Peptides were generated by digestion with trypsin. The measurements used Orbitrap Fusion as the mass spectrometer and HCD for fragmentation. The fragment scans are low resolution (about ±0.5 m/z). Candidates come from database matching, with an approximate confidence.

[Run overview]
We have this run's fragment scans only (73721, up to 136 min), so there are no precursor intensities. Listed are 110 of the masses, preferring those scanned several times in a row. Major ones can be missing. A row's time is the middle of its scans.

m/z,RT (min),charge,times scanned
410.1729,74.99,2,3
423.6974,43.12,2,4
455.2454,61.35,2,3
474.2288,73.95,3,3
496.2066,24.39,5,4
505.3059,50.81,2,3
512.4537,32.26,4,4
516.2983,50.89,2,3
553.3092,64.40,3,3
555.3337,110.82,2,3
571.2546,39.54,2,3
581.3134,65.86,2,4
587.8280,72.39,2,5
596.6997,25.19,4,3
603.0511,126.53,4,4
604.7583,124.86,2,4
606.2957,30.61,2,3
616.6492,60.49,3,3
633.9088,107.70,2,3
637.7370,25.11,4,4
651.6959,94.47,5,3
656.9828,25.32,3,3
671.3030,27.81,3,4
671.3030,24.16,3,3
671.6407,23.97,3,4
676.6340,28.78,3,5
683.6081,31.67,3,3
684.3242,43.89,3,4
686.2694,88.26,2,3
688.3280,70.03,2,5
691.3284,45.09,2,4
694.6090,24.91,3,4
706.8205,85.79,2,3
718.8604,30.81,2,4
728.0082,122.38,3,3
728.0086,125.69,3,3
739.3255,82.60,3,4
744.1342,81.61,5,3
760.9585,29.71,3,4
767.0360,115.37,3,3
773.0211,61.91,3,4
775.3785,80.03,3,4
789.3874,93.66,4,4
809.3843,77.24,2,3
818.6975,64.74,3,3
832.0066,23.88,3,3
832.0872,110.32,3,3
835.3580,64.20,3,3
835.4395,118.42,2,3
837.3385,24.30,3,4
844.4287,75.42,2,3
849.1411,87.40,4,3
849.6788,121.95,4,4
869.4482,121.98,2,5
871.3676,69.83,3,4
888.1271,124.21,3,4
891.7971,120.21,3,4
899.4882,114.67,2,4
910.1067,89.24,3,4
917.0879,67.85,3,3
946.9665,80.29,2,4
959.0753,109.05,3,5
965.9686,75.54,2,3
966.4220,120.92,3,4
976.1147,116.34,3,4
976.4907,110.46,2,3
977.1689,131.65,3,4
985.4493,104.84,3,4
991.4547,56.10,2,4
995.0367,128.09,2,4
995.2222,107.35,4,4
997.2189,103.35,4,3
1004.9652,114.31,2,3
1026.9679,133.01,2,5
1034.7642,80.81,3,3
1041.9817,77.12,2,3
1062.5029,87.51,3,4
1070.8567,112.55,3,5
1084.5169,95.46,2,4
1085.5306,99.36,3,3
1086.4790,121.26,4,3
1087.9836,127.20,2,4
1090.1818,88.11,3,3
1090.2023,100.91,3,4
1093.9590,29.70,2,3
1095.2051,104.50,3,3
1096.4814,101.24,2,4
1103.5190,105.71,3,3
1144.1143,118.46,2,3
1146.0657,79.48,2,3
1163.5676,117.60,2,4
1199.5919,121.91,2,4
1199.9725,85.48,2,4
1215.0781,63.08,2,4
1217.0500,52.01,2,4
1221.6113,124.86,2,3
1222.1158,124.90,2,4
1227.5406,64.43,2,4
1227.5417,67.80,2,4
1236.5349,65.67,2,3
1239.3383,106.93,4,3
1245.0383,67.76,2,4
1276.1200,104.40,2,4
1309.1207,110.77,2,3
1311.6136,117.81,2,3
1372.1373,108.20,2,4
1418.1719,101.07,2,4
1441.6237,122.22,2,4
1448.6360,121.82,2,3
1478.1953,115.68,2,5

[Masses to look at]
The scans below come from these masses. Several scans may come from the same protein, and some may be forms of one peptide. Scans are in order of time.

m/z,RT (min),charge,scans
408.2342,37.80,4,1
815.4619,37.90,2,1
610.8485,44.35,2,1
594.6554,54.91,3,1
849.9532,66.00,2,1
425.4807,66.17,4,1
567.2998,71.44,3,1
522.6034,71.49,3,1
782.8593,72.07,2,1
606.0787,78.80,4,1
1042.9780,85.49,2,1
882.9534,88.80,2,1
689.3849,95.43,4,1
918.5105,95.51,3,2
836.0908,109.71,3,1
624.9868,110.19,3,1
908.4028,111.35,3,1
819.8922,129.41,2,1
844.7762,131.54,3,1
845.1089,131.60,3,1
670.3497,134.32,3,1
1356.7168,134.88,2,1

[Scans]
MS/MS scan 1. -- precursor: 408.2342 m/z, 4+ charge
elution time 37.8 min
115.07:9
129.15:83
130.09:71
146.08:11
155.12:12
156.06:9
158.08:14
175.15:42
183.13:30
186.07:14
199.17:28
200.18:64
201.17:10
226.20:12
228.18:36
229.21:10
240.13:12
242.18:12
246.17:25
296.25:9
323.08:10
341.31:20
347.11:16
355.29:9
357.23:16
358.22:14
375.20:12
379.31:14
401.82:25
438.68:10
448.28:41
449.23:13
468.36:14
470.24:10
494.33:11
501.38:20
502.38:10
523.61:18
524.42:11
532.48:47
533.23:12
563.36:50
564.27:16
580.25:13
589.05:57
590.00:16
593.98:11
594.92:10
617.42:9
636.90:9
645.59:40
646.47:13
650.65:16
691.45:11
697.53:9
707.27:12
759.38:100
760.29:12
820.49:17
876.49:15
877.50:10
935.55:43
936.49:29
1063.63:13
Ion assignments:
ion	m/z
y1	175.15
y2	246.17
y3	347.11
y4	448.28
y5	563.36
y6	691.45
y7	820.49
y8	935.55
y9	1063.63
y9^2+	532.48
y10^2+	589.05
y11^2+	645.59
y13^2+	759.38
b2	228.18
b3	341.31
b8^2+	470.24
y1-17	158.08
a2	200.18
y8^2+ or y12^3+	468.36
y4 isotope	449.23
y5 isotope	564.27
y8 isotope	936.49
Putative peptide: INLILKDEKDTTAR
Conf.: 99%

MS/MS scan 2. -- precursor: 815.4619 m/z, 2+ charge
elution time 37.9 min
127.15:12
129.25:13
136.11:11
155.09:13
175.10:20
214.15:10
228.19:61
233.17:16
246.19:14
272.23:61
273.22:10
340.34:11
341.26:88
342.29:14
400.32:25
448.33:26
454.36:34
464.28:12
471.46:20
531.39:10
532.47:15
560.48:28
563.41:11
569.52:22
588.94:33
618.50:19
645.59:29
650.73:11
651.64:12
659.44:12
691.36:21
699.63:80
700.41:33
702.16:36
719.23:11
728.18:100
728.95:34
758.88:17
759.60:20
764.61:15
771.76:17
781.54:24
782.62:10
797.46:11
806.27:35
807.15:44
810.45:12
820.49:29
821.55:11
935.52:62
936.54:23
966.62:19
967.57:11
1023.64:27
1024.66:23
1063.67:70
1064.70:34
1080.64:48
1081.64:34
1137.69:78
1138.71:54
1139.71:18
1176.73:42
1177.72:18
Same neutral mass as scan 1, in a different charge state and at about the same time. The peaks in common include that scan's y5, y6, y7, y8, y9, y9^2+, y10^2+ and y11^2+.
Ion assignments:
ion	m/z
y1	175.10
y2	246.19
y4	448.33
y5	563.41
y6	691.36
y7	820.49
y8	935.52
y9	1063.67
y9^2+	532.47
y10	1176.73
y10^2+	588.94
y11^2+	645.59
y12^2+	702.16
b2	228.19
b3	341.26
b4	454.36
b7	810.45
prec-18^2+	806.27
y7 isotope	821.55
y8 isotope	936.54
y9 isotope	1064.70
y10 isotope	1177.72
Putative peptide: INLILKDEKDTTAR
Conf.: 99%

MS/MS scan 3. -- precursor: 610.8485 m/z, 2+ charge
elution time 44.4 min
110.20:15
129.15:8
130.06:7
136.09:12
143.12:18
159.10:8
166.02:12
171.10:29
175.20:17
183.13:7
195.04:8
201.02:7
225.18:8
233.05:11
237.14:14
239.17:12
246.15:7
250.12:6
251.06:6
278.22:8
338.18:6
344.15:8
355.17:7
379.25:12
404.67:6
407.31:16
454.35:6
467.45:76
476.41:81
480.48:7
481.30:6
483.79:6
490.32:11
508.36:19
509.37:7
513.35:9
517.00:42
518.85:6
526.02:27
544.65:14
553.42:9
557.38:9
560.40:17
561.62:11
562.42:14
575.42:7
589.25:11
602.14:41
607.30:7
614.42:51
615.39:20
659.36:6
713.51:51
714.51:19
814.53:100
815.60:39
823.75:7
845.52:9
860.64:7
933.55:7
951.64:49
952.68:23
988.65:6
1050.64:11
Ion assignments:
ion	m/z
y1	175.20
y4	557.38
y5	614.42
y6	713.51
y7	814.53
y8	951.64
y8^2+	476.41
y9	1050.64
y9^2+	526.02
y10^2+	575.42
b2	171.10
b4	407.31
b5	508.36
b6	607.30
b9	860.64
y2-17	344.15
y8-18	933.55
y8-18^2+	467.45
y9-18^2+	517.00
b5-18	490.32
a2	143.12
a4	379.25
prec-18^2+	602.14
imm H	110.20
imm W	159.10
b5 isotope	509.37
y5 isotope	615.39
y6 isotope	714.51
y7 isotope	815.60
y8 isotope	952.68
Putative peptide: AVVHTVGPVWR
Conf.: 99%

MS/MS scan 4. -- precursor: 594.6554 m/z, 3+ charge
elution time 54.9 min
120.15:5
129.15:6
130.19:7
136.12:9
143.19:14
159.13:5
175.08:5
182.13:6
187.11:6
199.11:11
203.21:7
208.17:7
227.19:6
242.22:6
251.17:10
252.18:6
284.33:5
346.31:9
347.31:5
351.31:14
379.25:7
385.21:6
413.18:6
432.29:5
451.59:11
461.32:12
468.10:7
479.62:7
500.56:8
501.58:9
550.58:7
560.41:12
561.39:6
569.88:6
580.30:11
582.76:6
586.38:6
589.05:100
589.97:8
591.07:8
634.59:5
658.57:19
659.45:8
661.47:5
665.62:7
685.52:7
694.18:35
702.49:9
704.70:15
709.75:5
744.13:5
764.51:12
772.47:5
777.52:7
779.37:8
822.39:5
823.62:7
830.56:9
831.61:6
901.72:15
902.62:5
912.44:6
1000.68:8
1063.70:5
Ion assignments:
ion	m/z
y3	346.31
y4	461.32
y6	702.49
y7	830.56
y8	901.72
y8^2+	451.59
y9	1000.68
y10^2+	550.58
y12^2+	658.57
y13^2+	694.18
y15^2+	779.37
b13^2+	661.47
b2-18	208.17
b8-18	764.51
b9-18^2+	432.29
prec-18^3+	589.05
y7 isotope	831.61
y8 isotope	902.62
Putative peptide: QPAVAESVVAQIKDGNR
Conf.: 99%

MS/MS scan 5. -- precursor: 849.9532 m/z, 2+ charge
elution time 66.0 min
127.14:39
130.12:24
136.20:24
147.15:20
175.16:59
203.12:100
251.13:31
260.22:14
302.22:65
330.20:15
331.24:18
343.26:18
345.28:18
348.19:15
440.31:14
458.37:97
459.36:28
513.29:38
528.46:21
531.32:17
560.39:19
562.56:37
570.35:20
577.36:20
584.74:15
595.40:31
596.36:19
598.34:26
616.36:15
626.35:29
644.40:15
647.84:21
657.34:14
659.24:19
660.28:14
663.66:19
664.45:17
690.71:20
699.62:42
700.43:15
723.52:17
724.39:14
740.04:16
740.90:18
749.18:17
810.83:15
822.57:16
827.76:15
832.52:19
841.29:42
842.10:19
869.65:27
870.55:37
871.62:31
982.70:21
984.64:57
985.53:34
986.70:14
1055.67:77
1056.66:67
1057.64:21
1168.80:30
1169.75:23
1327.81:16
Ion assignments:
ion	m/z
y1	147.15
y2	260.22
y4	458.37
y5	595.40
y6	723.52
y7	870.55
y8	984.64
y9	1055.67
y9^2+	528.46
y10	1168.80
y13^2+	699.62
y14^2+	749.18
b2	203.12
b3	302.22
b6	531.32
b7	644.40
y1-17	130.12
y3-18	343.26
y4-18	440.31
y5-18	577.36
b6-18	513.29
b7-18	626.35
a2	175.16
a4	345.28
a7	616.36
prec-18^2+	841.29
y4 isotope	459.36
y8 isotope	985.53
y10 isotope	1169.75
Putative peptide: AMVAGTLANFQHPTLK
Conf.: 99%

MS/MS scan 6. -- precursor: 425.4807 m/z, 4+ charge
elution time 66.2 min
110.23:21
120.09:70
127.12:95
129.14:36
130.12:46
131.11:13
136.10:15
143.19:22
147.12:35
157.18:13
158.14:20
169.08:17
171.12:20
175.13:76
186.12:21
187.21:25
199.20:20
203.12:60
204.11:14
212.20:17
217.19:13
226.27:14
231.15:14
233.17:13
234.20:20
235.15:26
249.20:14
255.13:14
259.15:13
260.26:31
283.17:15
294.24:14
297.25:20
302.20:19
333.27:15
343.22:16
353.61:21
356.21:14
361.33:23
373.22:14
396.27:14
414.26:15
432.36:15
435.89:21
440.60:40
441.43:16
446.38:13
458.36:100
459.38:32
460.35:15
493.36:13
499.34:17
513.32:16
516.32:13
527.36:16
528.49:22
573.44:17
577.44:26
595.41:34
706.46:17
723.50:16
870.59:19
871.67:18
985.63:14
Same neutral mass as scan 5, in a different charge state and at about the same time. Recurring here: scan 5's b3, y1, y2, y4, y5, y6, y7 and y9^2+.
Ion assignments:
ion	m/z
y1	147.12
y2	260.26
y3	361.33
y4	458.36
y5	595.41
y6	723.50
y7	870.59
y7^2+	435.89
y9^2+	528.49
b2	203.12
b3	302.20
b4	373.22
y1-18	129.14
y1-17	130.12
y5-18	577.44
y6-17	706.46
b6-18	513.32
a2	175.13
imm H	110.23
imm F	120.09
y4 isotope	459.38
Putative peptide: AMVAGTLANFQHPTLK
Conf.: 99%

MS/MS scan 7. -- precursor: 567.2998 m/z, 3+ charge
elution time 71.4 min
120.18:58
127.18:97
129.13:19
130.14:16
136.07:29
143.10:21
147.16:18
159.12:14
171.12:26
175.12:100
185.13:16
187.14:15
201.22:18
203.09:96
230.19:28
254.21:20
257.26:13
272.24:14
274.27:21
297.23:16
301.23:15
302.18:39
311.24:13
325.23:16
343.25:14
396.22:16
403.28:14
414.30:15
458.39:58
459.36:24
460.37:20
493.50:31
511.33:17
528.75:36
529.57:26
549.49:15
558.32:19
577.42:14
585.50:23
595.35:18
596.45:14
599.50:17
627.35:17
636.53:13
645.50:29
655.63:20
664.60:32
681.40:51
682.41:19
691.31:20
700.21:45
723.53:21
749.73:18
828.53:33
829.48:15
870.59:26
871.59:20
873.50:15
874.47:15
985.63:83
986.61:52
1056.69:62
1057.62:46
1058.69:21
Relative to scan 6, the neutral mass is about 0.98 Da heavier. Recurring here: that scan's b2, b3, y1, y4, y5, y6, y7 and y9^2+.
Ion assignments:
ion	m/z
y1	147.16
y4	458.39
y5	595.35
y6	723.53
y7	870.59
y8	985.63
y8^2+	493.50
y9	1056.69
y9^2+	528.75
y10^2+	585.50
y12^2+	664.60
y13^2+	700.21
y14^2+	749.73
b2	203.09
b3	302.18
y5-18	577.42
y12-18^2+	655.63
b2-18	185.13
a2	175.12
a3	274.27
imm F	120.18
y4 isotope	459.36
y8 isotope	986.61
y9 isotope	1057.62
Putative peptide: AMVAGTLAN[Deamidated]FQHPTLK
Conf.: 90%
Other candidates: AMVAGTLANFQ[Deamidated]HPTLK (5%)
The doubt is over which residue is modified.

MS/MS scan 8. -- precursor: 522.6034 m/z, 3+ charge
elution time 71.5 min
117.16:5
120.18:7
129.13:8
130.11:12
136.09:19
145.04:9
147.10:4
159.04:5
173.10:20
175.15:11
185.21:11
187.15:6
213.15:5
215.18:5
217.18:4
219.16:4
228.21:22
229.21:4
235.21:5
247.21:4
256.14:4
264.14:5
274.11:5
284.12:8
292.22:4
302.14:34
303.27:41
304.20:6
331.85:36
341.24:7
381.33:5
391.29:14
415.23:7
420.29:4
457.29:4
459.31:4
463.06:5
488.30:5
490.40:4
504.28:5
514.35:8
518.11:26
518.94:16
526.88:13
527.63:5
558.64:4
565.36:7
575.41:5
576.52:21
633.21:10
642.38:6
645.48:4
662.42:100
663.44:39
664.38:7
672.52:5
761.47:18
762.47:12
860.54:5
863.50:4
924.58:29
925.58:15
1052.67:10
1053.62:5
Ion assignments:
ion	m/z
y1	175.15
y2	303.27
y4	565.36
y5	662.42
y5^2+	331.85
y6	761.47
y6^2+	381.33
y7	924.58
y8	1052.67
y8^2+	526.88
y9^2+	576.52
y10^2+	633.21
b2	173.10
b3	302.14
b4	415.23
b5	514.35
b6	642.38
y5-17	645.48
b3-18	284.12
a2	145.04
a3	274.11
imm F	120.18
imm Y	136.09
y5 isotope	663.44
y7 isotope	925.58
y8 isotope	1053.62
Putative peptide: DGEIVQYVPFDKR
Conf.: 99%

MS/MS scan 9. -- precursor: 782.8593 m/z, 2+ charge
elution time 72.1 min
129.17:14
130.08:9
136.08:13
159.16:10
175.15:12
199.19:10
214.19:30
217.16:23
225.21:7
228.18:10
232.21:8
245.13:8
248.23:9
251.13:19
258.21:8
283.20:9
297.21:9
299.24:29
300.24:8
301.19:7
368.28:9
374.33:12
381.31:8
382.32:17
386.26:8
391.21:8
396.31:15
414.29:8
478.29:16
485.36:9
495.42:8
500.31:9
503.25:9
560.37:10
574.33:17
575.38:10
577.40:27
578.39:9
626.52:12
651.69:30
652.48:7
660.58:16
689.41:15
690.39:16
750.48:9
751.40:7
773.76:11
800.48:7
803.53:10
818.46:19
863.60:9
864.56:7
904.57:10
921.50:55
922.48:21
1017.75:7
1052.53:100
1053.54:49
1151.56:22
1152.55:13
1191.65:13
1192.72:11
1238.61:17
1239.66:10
Ion assignments:
ion	m/z
y1	175.15
y2	232.21
y4	374.33
y5	503.25
y6	574.33
y7	689.41
y8	818.46
y9	921.50
y10	1052.53
y11	1151.56
y12	1238.61
b3	214.19
b5	414.29
b12	1191.65
y8-18	800.48
b5-18	396.31
b6-18	495.42
a2	129.17
a4	299.24
a5	386.26
a6 or y5-18	485.36
y9 isotope	922.48
y10 isotope	1053.54
y11 isotope	1152.55
b12 isotope	1192.72
y12 isotope	1239.66
Putative peptide: VGGLSVMCEDAEAAGR
Conf.: 90%

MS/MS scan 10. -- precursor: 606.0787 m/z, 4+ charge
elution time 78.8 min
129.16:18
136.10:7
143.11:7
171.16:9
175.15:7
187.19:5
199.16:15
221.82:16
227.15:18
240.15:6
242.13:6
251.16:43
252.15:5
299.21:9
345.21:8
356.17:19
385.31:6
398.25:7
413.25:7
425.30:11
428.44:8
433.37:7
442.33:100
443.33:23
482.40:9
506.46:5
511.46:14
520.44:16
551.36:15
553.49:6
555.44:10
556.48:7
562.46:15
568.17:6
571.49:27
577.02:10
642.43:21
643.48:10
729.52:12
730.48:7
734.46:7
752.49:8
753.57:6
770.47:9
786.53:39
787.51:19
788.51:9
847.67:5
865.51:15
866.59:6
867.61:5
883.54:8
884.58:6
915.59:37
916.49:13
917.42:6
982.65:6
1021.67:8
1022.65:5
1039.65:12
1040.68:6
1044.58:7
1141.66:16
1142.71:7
Ion assignments:
ion	m/z
y1	175.15
y4	442.33
y4^2+	221.82
y5	555.44
y6	642.43
y7	729.52
y8	786.53
y9	915.59
y10	1044.58
y11	1141.66
y11^2+	571.49
b7	770.47
b8	883.54
b9	982.65
b10	1039.65
b10^2+	520.44
b11^2+	577.02
y4-17	425.30
y11-18^2+	562.46
b2-18	240.15
b7-18	752.49
b8-18	865.51
b10-18	1021.67
y4 isotope	443.33
y6 isotope	643.48
y7 isotope	730.48
y8 isotope	787.51
y9 isotope	916.49
b10 isotope	1040.68
y11 isotope	1142.71
Putative peptide: EQSKPVTIVGLQPEEGSSIPGIR
Conf.: 99%

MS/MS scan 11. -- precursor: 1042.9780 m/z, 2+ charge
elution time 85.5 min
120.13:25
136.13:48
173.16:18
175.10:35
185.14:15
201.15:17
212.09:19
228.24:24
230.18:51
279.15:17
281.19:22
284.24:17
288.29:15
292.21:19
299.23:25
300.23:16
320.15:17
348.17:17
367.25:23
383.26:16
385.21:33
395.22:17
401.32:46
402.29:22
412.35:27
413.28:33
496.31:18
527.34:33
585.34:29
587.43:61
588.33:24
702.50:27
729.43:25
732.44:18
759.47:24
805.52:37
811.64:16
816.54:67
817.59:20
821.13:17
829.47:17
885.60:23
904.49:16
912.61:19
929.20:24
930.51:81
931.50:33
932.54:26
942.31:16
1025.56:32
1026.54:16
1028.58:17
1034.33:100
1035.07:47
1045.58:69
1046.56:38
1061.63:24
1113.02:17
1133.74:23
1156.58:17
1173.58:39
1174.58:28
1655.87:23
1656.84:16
Ion assignments:
ion	m/z
y1	175.10
y2	288.29
y3	401.32
y5	587.43
y6	702.50
y7	759.47
y8	816.54
y9	930.51
y10	1045.58
y11	1173.58
y15	1655.87
b2	230.18
y3-18	383.26
y10-17	1028.58
y11-17	1156.58
b2-18	212.09
b3-18	299.23
b4-18	412.35
b4-17	413.28
b5-18	527.34
b6-17	585.34
b7-17	732.44
b8 or y9-18	912.61
prec-18^2+	1034.33
imm F	120.13
imm Y	136.13
y5 isotope	588.33
y8 isotope	817.59
y9 isotope	931.50
y10 isotope	1046.56
y11 isotope	1174.58
y15 isotope	1656.84
Putative peptide: QTSLN[Deamidated]GFYQDNGGDADLLR
Conf.: 99%

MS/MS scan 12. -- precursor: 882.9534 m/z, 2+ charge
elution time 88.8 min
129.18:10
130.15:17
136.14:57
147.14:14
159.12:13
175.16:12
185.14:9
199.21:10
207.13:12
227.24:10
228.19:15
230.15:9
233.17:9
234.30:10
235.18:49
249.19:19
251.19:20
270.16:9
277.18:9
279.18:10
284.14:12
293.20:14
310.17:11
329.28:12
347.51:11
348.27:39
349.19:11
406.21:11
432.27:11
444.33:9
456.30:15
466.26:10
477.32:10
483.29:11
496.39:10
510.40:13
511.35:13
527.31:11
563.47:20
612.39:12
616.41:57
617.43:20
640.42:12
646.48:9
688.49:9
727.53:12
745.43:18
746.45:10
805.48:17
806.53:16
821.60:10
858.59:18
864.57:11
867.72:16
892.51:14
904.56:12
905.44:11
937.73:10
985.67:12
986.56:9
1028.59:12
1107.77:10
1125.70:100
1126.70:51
Ion assignments:
ion	m/z
y1	147.14
y2	234.30
y6	616.41
y7	745.43
y8	858.59
y10	1028.59
y11	1125.70
y11^2+	563.47
b2	235.18
b3	348.27
b4	511.35
b5	640.42
y1-18	129.18
y1-17	130.15
a2	207.13
a4	483.29
a5	612.39
y6 isotope	617.43
y7 isotope	746.45
y11 isotope	1126.70
Putative peptide: YALYEPGLLEPEGVSK
Conf.: 99%

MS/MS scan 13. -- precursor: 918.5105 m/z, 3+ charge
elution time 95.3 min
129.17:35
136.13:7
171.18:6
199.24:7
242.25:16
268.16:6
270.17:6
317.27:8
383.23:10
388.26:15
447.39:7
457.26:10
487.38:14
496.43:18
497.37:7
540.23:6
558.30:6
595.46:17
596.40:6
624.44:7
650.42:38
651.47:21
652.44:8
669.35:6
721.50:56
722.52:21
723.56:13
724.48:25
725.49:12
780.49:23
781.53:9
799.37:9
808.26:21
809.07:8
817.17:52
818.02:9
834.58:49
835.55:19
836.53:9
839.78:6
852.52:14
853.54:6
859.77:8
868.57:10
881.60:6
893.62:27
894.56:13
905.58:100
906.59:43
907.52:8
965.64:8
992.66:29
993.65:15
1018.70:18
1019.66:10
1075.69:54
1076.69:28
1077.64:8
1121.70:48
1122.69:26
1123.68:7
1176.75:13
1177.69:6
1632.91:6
Ion assignments:
ion	m/z
y3	317.27
y4	388.26
y5	487.38
y6	650.42
y7	721.50
y8	834.58
y9	905.58
y10	1018.70
y11	1075.69
y12	1176.75
y17	1632.91
y17^2+	817.17
y18^2+	881.60
b3	270.17
b8	780.49
b9	893.62
b9^2+	447.39
b10	992.66
b11	1121.70
b18^2+	868.57
a2	129.17
a3	242.25
imm Y	136.13
y7 isotope	722.52
b8 isotope	781.53
y8 isotope	835.55
b9 isotope	894.56
y9 isotope	906.59
b10 isotope	993.65
y10 isotope	1019.66
y11 isotope	1076.69
b11 isotope	1122.69
y12 isotope	1177.69
Putative peptide: GVLKPGVELVEPTSGNTGIALAYVAAAR
Conf.: 99%

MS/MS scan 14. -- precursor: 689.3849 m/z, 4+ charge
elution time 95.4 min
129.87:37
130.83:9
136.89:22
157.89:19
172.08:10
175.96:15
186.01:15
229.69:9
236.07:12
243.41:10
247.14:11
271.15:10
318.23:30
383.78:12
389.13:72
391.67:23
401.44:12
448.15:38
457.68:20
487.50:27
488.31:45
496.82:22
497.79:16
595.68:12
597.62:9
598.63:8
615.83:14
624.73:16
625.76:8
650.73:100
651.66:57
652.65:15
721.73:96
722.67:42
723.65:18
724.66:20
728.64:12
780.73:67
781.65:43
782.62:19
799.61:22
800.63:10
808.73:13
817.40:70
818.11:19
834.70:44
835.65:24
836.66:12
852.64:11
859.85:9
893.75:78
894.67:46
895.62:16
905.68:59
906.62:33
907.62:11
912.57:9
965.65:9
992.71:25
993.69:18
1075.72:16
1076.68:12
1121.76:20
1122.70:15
Ion assignments:
ion	m/z
y5	487.50
y6	650.73
y7	721.73
y8	834.70
y9	905.68
y11	1075.72
y17^2+	817.40
b8	780.73
b9	893.75
b10	992.71
y17-18^2+	808.73
b11 or y23-18^2+	1121.76
y7 isotope	722.67
b8 isotope	781.65
y8 isotope	835.65
b9 isotope	894.67
y9 isotope	906.62
b10 isotope	993.69
y11 isotope	1076.68
Putative peptide: GVLKPGVELVEPTSGN[Deamidated]TGIALAYVAAAR
Conf.: 35%
Other candidates: GVLKPGVELVEPTSGNTGIALAYVAAAR picked at isotope +1 (35%); GVLKPGVELVEPTSGNTGIALAYVAAAR[Deamidated] (5%)

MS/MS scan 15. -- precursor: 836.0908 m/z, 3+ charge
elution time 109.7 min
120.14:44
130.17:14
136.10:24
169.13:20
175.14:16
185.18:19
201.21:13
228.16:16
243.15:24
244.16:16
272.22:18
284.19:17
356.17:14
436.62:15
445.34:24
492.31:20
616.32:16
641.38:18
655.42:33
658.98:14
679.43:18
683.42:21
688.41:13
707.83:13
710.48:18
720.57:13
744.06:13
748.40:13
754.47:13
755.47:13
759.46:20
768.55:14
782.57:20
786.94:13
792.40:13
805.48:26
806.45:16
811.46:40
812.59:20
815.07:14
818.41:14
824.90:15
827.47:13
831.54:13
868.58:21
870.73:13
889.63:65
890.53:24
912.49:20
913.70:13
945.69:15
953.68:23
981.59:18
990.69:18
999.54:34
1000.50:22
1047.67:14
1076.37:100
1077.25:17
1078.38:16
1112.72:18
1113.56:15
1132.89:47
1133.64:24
Ion assignments:
ion	m/z
y1	175.14
y5	679.43
y6	792.40
y7	889.63
y7^2+	445.34
y8	990.69
y15^2+	912.49
b6	683.42
b7	782.57
b8	945.69
y2-18	272.22
b2-18	243.15
a6	655.42
imm F	120.14
imm Y	136.10
y7 isotope	890.53
Putative peptide: LFDAHVVYEAQNETPLLYIDR
Conf.: 90%

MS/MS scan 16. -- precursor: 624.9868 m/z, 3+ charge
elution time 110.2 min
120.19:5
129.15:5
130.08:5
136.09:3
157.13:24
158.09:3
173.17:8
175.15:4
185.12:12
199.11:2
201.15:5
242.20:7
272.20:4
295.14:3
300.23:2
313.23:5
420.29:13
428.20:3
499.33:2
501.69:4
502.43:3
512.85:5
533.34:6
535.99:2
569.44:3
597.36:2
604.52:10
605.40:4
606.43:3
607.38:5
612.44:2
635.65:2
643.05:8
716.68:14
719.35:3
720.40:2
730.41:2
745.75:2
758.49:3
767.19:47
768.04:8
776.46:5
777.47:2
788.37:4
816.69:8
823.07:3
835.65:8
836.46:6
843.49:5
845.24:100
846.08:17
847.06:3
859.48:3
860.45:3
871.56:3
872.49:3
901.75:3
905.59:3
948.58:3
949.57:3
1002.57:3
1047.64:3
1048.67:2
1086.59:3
Ion assignments: none
Putative peptide: unknown

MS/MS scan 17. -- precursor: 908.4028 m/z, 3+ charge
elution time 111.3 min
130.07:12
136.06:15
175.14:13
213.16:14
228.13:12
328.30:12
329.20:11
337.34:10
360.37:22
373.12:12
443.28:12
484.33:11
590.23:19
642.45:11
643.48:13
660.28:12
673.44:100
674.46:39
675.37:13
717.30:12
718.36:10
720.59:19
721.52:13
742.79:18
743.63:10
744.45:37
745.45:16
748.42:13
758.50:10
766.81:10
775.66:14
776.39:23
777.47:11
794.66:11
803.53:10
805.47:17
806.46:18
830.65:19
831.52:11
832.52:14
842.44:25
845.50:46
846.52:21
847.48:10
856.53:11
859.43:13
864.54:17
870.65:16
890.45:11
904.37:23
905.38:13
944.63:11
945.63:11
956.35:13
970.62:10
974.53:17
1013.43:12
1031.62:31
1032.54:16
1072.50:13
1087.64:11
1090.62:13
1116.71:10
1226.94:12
Ion assignments:
ion	m/z
y1	175.14
y6	673.44
y6^2+	337.34
y7	744.45
y8	845.50
y9	974.53
y10	1031.62
y15^2+	766.81
b4	443.28
b5	590.23
b6	776.39
b7	904.37
b9	1090.62
b2-18	213.16
b9-18	1072.50
y6 isotope	674.46
y7 isotope	745.45
b6 isotope	777.47
y8 isotope	846.52
b7 isotope	905.38
y10 isotope	1032.54
Putative peptide: DDPDFWQSVTGSVEEGETAPQAAMR
Conf.: 99%

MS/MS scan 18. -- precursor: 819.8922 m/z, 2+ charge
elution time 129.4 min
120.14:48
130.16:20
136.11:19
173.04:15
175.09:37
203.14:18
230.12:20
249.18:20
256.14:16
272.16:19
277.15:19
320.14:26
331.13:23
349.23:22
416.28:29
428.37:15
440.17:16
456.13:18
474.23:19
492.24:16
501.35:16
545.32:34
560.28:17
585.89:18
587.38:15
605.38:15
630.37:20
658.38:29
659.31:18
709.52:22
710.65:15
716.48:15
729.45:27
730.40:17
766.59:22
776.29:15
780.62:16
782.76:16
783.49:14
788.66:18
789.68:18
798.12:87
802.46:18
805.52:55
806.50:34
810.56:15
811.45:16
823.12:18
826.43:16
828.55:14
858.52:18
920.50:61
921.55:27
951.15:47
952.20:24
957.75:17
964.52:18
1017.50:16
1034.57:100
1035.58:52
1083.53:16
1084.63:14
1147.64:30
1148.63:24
Ion assignments:
ion	m/z
y1	175.09
y3	416.28
y4	545.32
y5	658.38
y6	805.52
y7	920.50
y8	1034.57
y9	1147.64
b2	173.04
b3	230.12
b5	492.24
b6	605.38
y8-17	1017.50
b5-18	474.23
a4	349.23
imm F	120.14
y6 isotope	806.50
y7 isotope	921.55
y8 isotope	1035.58
y9 isotope	1148.63
Putative peptide: GDGFDLNDFLEQLR
Conf.: 99%

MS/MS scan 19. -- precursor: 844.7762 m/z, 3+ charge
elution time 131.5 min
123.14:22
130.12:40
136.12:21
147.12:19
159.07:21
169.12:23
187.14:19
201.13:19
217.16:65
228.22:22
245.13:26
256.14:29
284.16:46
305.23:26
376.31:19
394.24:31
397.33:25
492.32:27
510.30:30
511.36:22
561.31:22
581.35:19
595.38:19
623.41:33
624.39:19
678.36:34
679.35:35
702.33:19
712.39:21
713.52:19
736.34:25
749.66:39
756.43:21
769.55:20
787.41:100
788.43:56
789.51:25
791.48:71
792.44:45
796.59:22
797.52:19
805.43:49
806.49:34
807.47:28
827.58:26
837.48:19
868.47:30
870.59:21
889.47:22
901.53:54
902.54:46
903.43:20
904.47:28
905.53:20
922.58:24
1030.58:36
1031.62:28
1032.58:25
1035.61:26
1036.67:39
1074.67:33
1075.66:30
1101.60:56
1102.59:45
Ion assignments:
ion	m/z
y1	147.12
y3	305.23
y4	376.31
y6	561.31
y8	787.41
y8^2+	394.24
y9	901.53
y10	1030.58
y11	1101.60
y14^2+	749.66
y16^2+	870.59
b2	245.13
b5	510.30
b6	623.41
b9	922.58
b10	1035.61
y2-17	187.14
b5-18	492.32
b9-18	904.47
a2	217.16
a6	595.38
imm W	159.07
y8 isotope	788.43
b9-18 isotope	905.53
y10 isotope	1031.62
y11 isotope	1102.59
Putative peptide: MIPAPLLGEIPWLAENPENAATGK
Conf.: 99%

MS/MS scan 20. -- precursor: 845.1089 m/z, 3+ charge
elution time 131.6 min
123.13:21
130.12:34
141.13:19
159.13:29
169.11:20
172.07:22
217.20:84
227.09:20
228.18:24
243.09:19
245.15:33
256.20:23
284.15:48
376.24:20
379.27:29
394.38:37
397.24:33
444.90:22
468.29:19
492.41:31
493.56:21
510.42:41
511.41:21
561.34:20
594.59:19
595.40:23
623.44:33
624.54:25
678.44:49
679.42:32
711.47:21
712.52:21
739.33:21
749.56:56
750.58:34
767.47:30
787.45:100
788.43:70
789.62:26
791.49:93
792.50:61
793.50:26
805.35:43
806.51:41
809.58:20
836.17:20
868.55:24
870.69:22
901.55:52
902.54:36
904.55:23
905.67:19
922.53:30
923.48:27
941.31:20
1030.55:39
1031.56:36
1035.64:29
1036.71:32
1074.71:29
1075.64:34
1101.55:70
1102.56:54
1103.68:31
Ion assignments:
ion	m/z
y4	376.24
y6	561.34
y8	787.45
y8^2+	394.38
y9	901.55
y10	1030.55
y11	1101.55
y14^2+	749.56
y16^2+	870.69
b2	245.15
b2^2+	123.13
b5	510.42
b6	623.44
b9	922.53
b10	1035.64
b2-18	227.09
b9-18	904.55
a2	217.20
a6	595.40
imm W	159.13
y9 isotope	902.54
y11 isotope	1102.56
Putative peptide: MIPAPLLGEIPWLAENPENAATGK picked at isotope +1
Conf.: 70%
Other candidates: MIPAPLLGEIPWLAEN[Deamidated]PENAATGK (15%)
The extra dalton could be deamidation or an isotope peak.

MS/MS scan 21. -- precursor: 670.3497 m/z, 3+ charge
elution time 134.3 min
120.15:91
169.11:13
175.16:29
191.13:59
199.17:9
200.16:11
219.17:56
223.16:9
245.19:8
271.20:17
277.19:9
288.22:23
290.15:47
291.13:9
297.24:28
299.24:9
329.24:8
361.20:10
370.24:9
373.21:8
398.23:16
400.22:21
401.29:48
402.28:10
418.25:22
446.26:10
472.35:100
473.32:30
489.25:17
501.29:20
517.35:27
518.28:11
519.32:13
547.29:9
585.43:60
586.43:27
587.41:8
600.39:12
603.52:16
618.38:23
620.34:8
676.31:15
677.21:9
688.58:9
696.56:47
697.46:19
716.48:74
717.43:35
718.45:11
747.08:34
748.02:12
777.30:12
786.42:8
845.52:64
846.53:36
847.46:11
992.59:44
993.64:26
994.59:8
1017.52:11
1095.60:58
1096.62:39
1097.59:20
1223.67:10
Ion assignments:
ion	m/z
y1	175.16
y2	288.22
y3	401.29
y4	472.35
y5	585.43
y6	716.48
y7	845.52
y8	992.59
y9	1095.60
y10	1223.67
y12^2+	696.56
y13^2+	747.08
b2	219.17
b3	290.15
b4	361.20
b5	418.25
b6	517.35
b7	618.38
b9	786.42
b11	1017.52
y2-17	271.20
y10-18^2+	603.52
b5-18	400.22
b7-18	600.39
a2	191.13
imm F	120.15
y3 isotope	402.28
y4 isotope	473.32
b6 isotope	518.28
y5 isotope	586.43
y6 isotope	717.43
y7 isotope	846.53
y8 isotope	993.64
y9 isotope	1096.62
Putative peptide: AFAAGVTPAQCFEMLALIR
Conf.: 90%

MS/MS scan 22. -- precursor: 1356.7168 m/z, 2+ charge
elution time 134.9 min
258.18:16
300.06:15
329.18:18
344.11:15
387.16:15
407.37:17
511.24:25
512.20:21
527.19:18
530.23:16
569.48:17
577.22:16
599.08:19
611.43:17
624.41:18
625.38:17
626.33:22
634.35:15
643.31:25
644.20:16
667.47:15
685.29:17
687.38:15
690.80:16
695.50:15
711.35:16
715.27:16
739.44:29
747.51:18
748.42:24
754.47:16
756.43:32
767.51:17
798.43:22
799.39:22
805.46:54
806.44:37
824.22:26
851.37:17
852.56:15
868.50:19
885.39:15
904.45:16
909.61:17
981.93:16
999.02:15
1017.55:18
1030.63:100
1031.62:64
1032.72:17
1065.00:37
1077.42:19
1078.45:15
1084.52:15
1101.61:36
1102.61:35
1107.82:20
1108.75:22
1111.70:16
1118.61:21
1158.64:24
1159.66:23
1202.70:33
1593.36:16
Ion assignments:
ion	m/z
y3	407.37
y5	634.35
y6	747.51
y9	1030.63
y10	1101.61
y11	1202.70
b6	685.29
b7	798.43
b6-18	667.47
y9 isotope	1031.62
Putative peptide: GQLEQEILDNAWLTAPADLNILFK
Conf.: 90%

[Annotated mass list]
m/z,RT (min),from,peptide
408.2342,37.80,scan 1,INLILKDEKDTTAR
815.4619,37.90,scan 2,INLILKDEKDTTAR
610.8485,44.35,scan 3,AVVHTVGPVWR
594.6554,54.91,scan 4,QPAVAESVVAQIKDGNR
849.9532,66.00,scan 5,AMVAGTLANFQHPTLK
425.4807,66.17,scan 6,AMVAGTLANFQHPTLK
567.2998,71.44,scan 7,AMVAGTLAN[Deamidated]FQHPTLK (site uncertain)
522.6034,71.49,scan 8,DGEIVQYVPFDKR
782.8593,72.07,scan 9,VGGLSVMCEDAEAAGR
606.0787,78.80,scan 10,EQSKPVTIVGLQPEEGSSIPGIR
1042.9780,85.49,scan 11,QTSLN[Deamidated]GFYQDNGGDADLLR
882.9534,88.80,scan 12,YALYEPGLLEPEGVSK
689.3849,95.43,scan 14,GVLKPGVELVEPTSGN[Deamidated]TGIALAYVAAAR (only a guess)
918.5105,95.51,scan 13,GVLKPGVELVEPTSGNTGIALAYVAAAR
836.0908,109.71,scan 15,LFDAHVVYEAQNETPLLYIDR
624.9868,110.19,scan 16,unknown
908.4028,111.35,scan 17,DDPDFWQSVTGSVEEGETAPQAAMR
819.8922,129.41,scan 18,GDGFDLNDFLEQLR
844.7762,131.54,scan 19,MIPAPLLGEIPWLAENPENAATGK
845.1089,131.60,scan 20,MIPAPLLGEIPWLAENPENAATGK picked at isotope +1 (uncertain)
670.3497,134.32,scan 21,AFAAGVTPAQCFEMLALIR
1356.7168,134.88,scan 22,GQLEQEILDNAWLTAPADLNILFK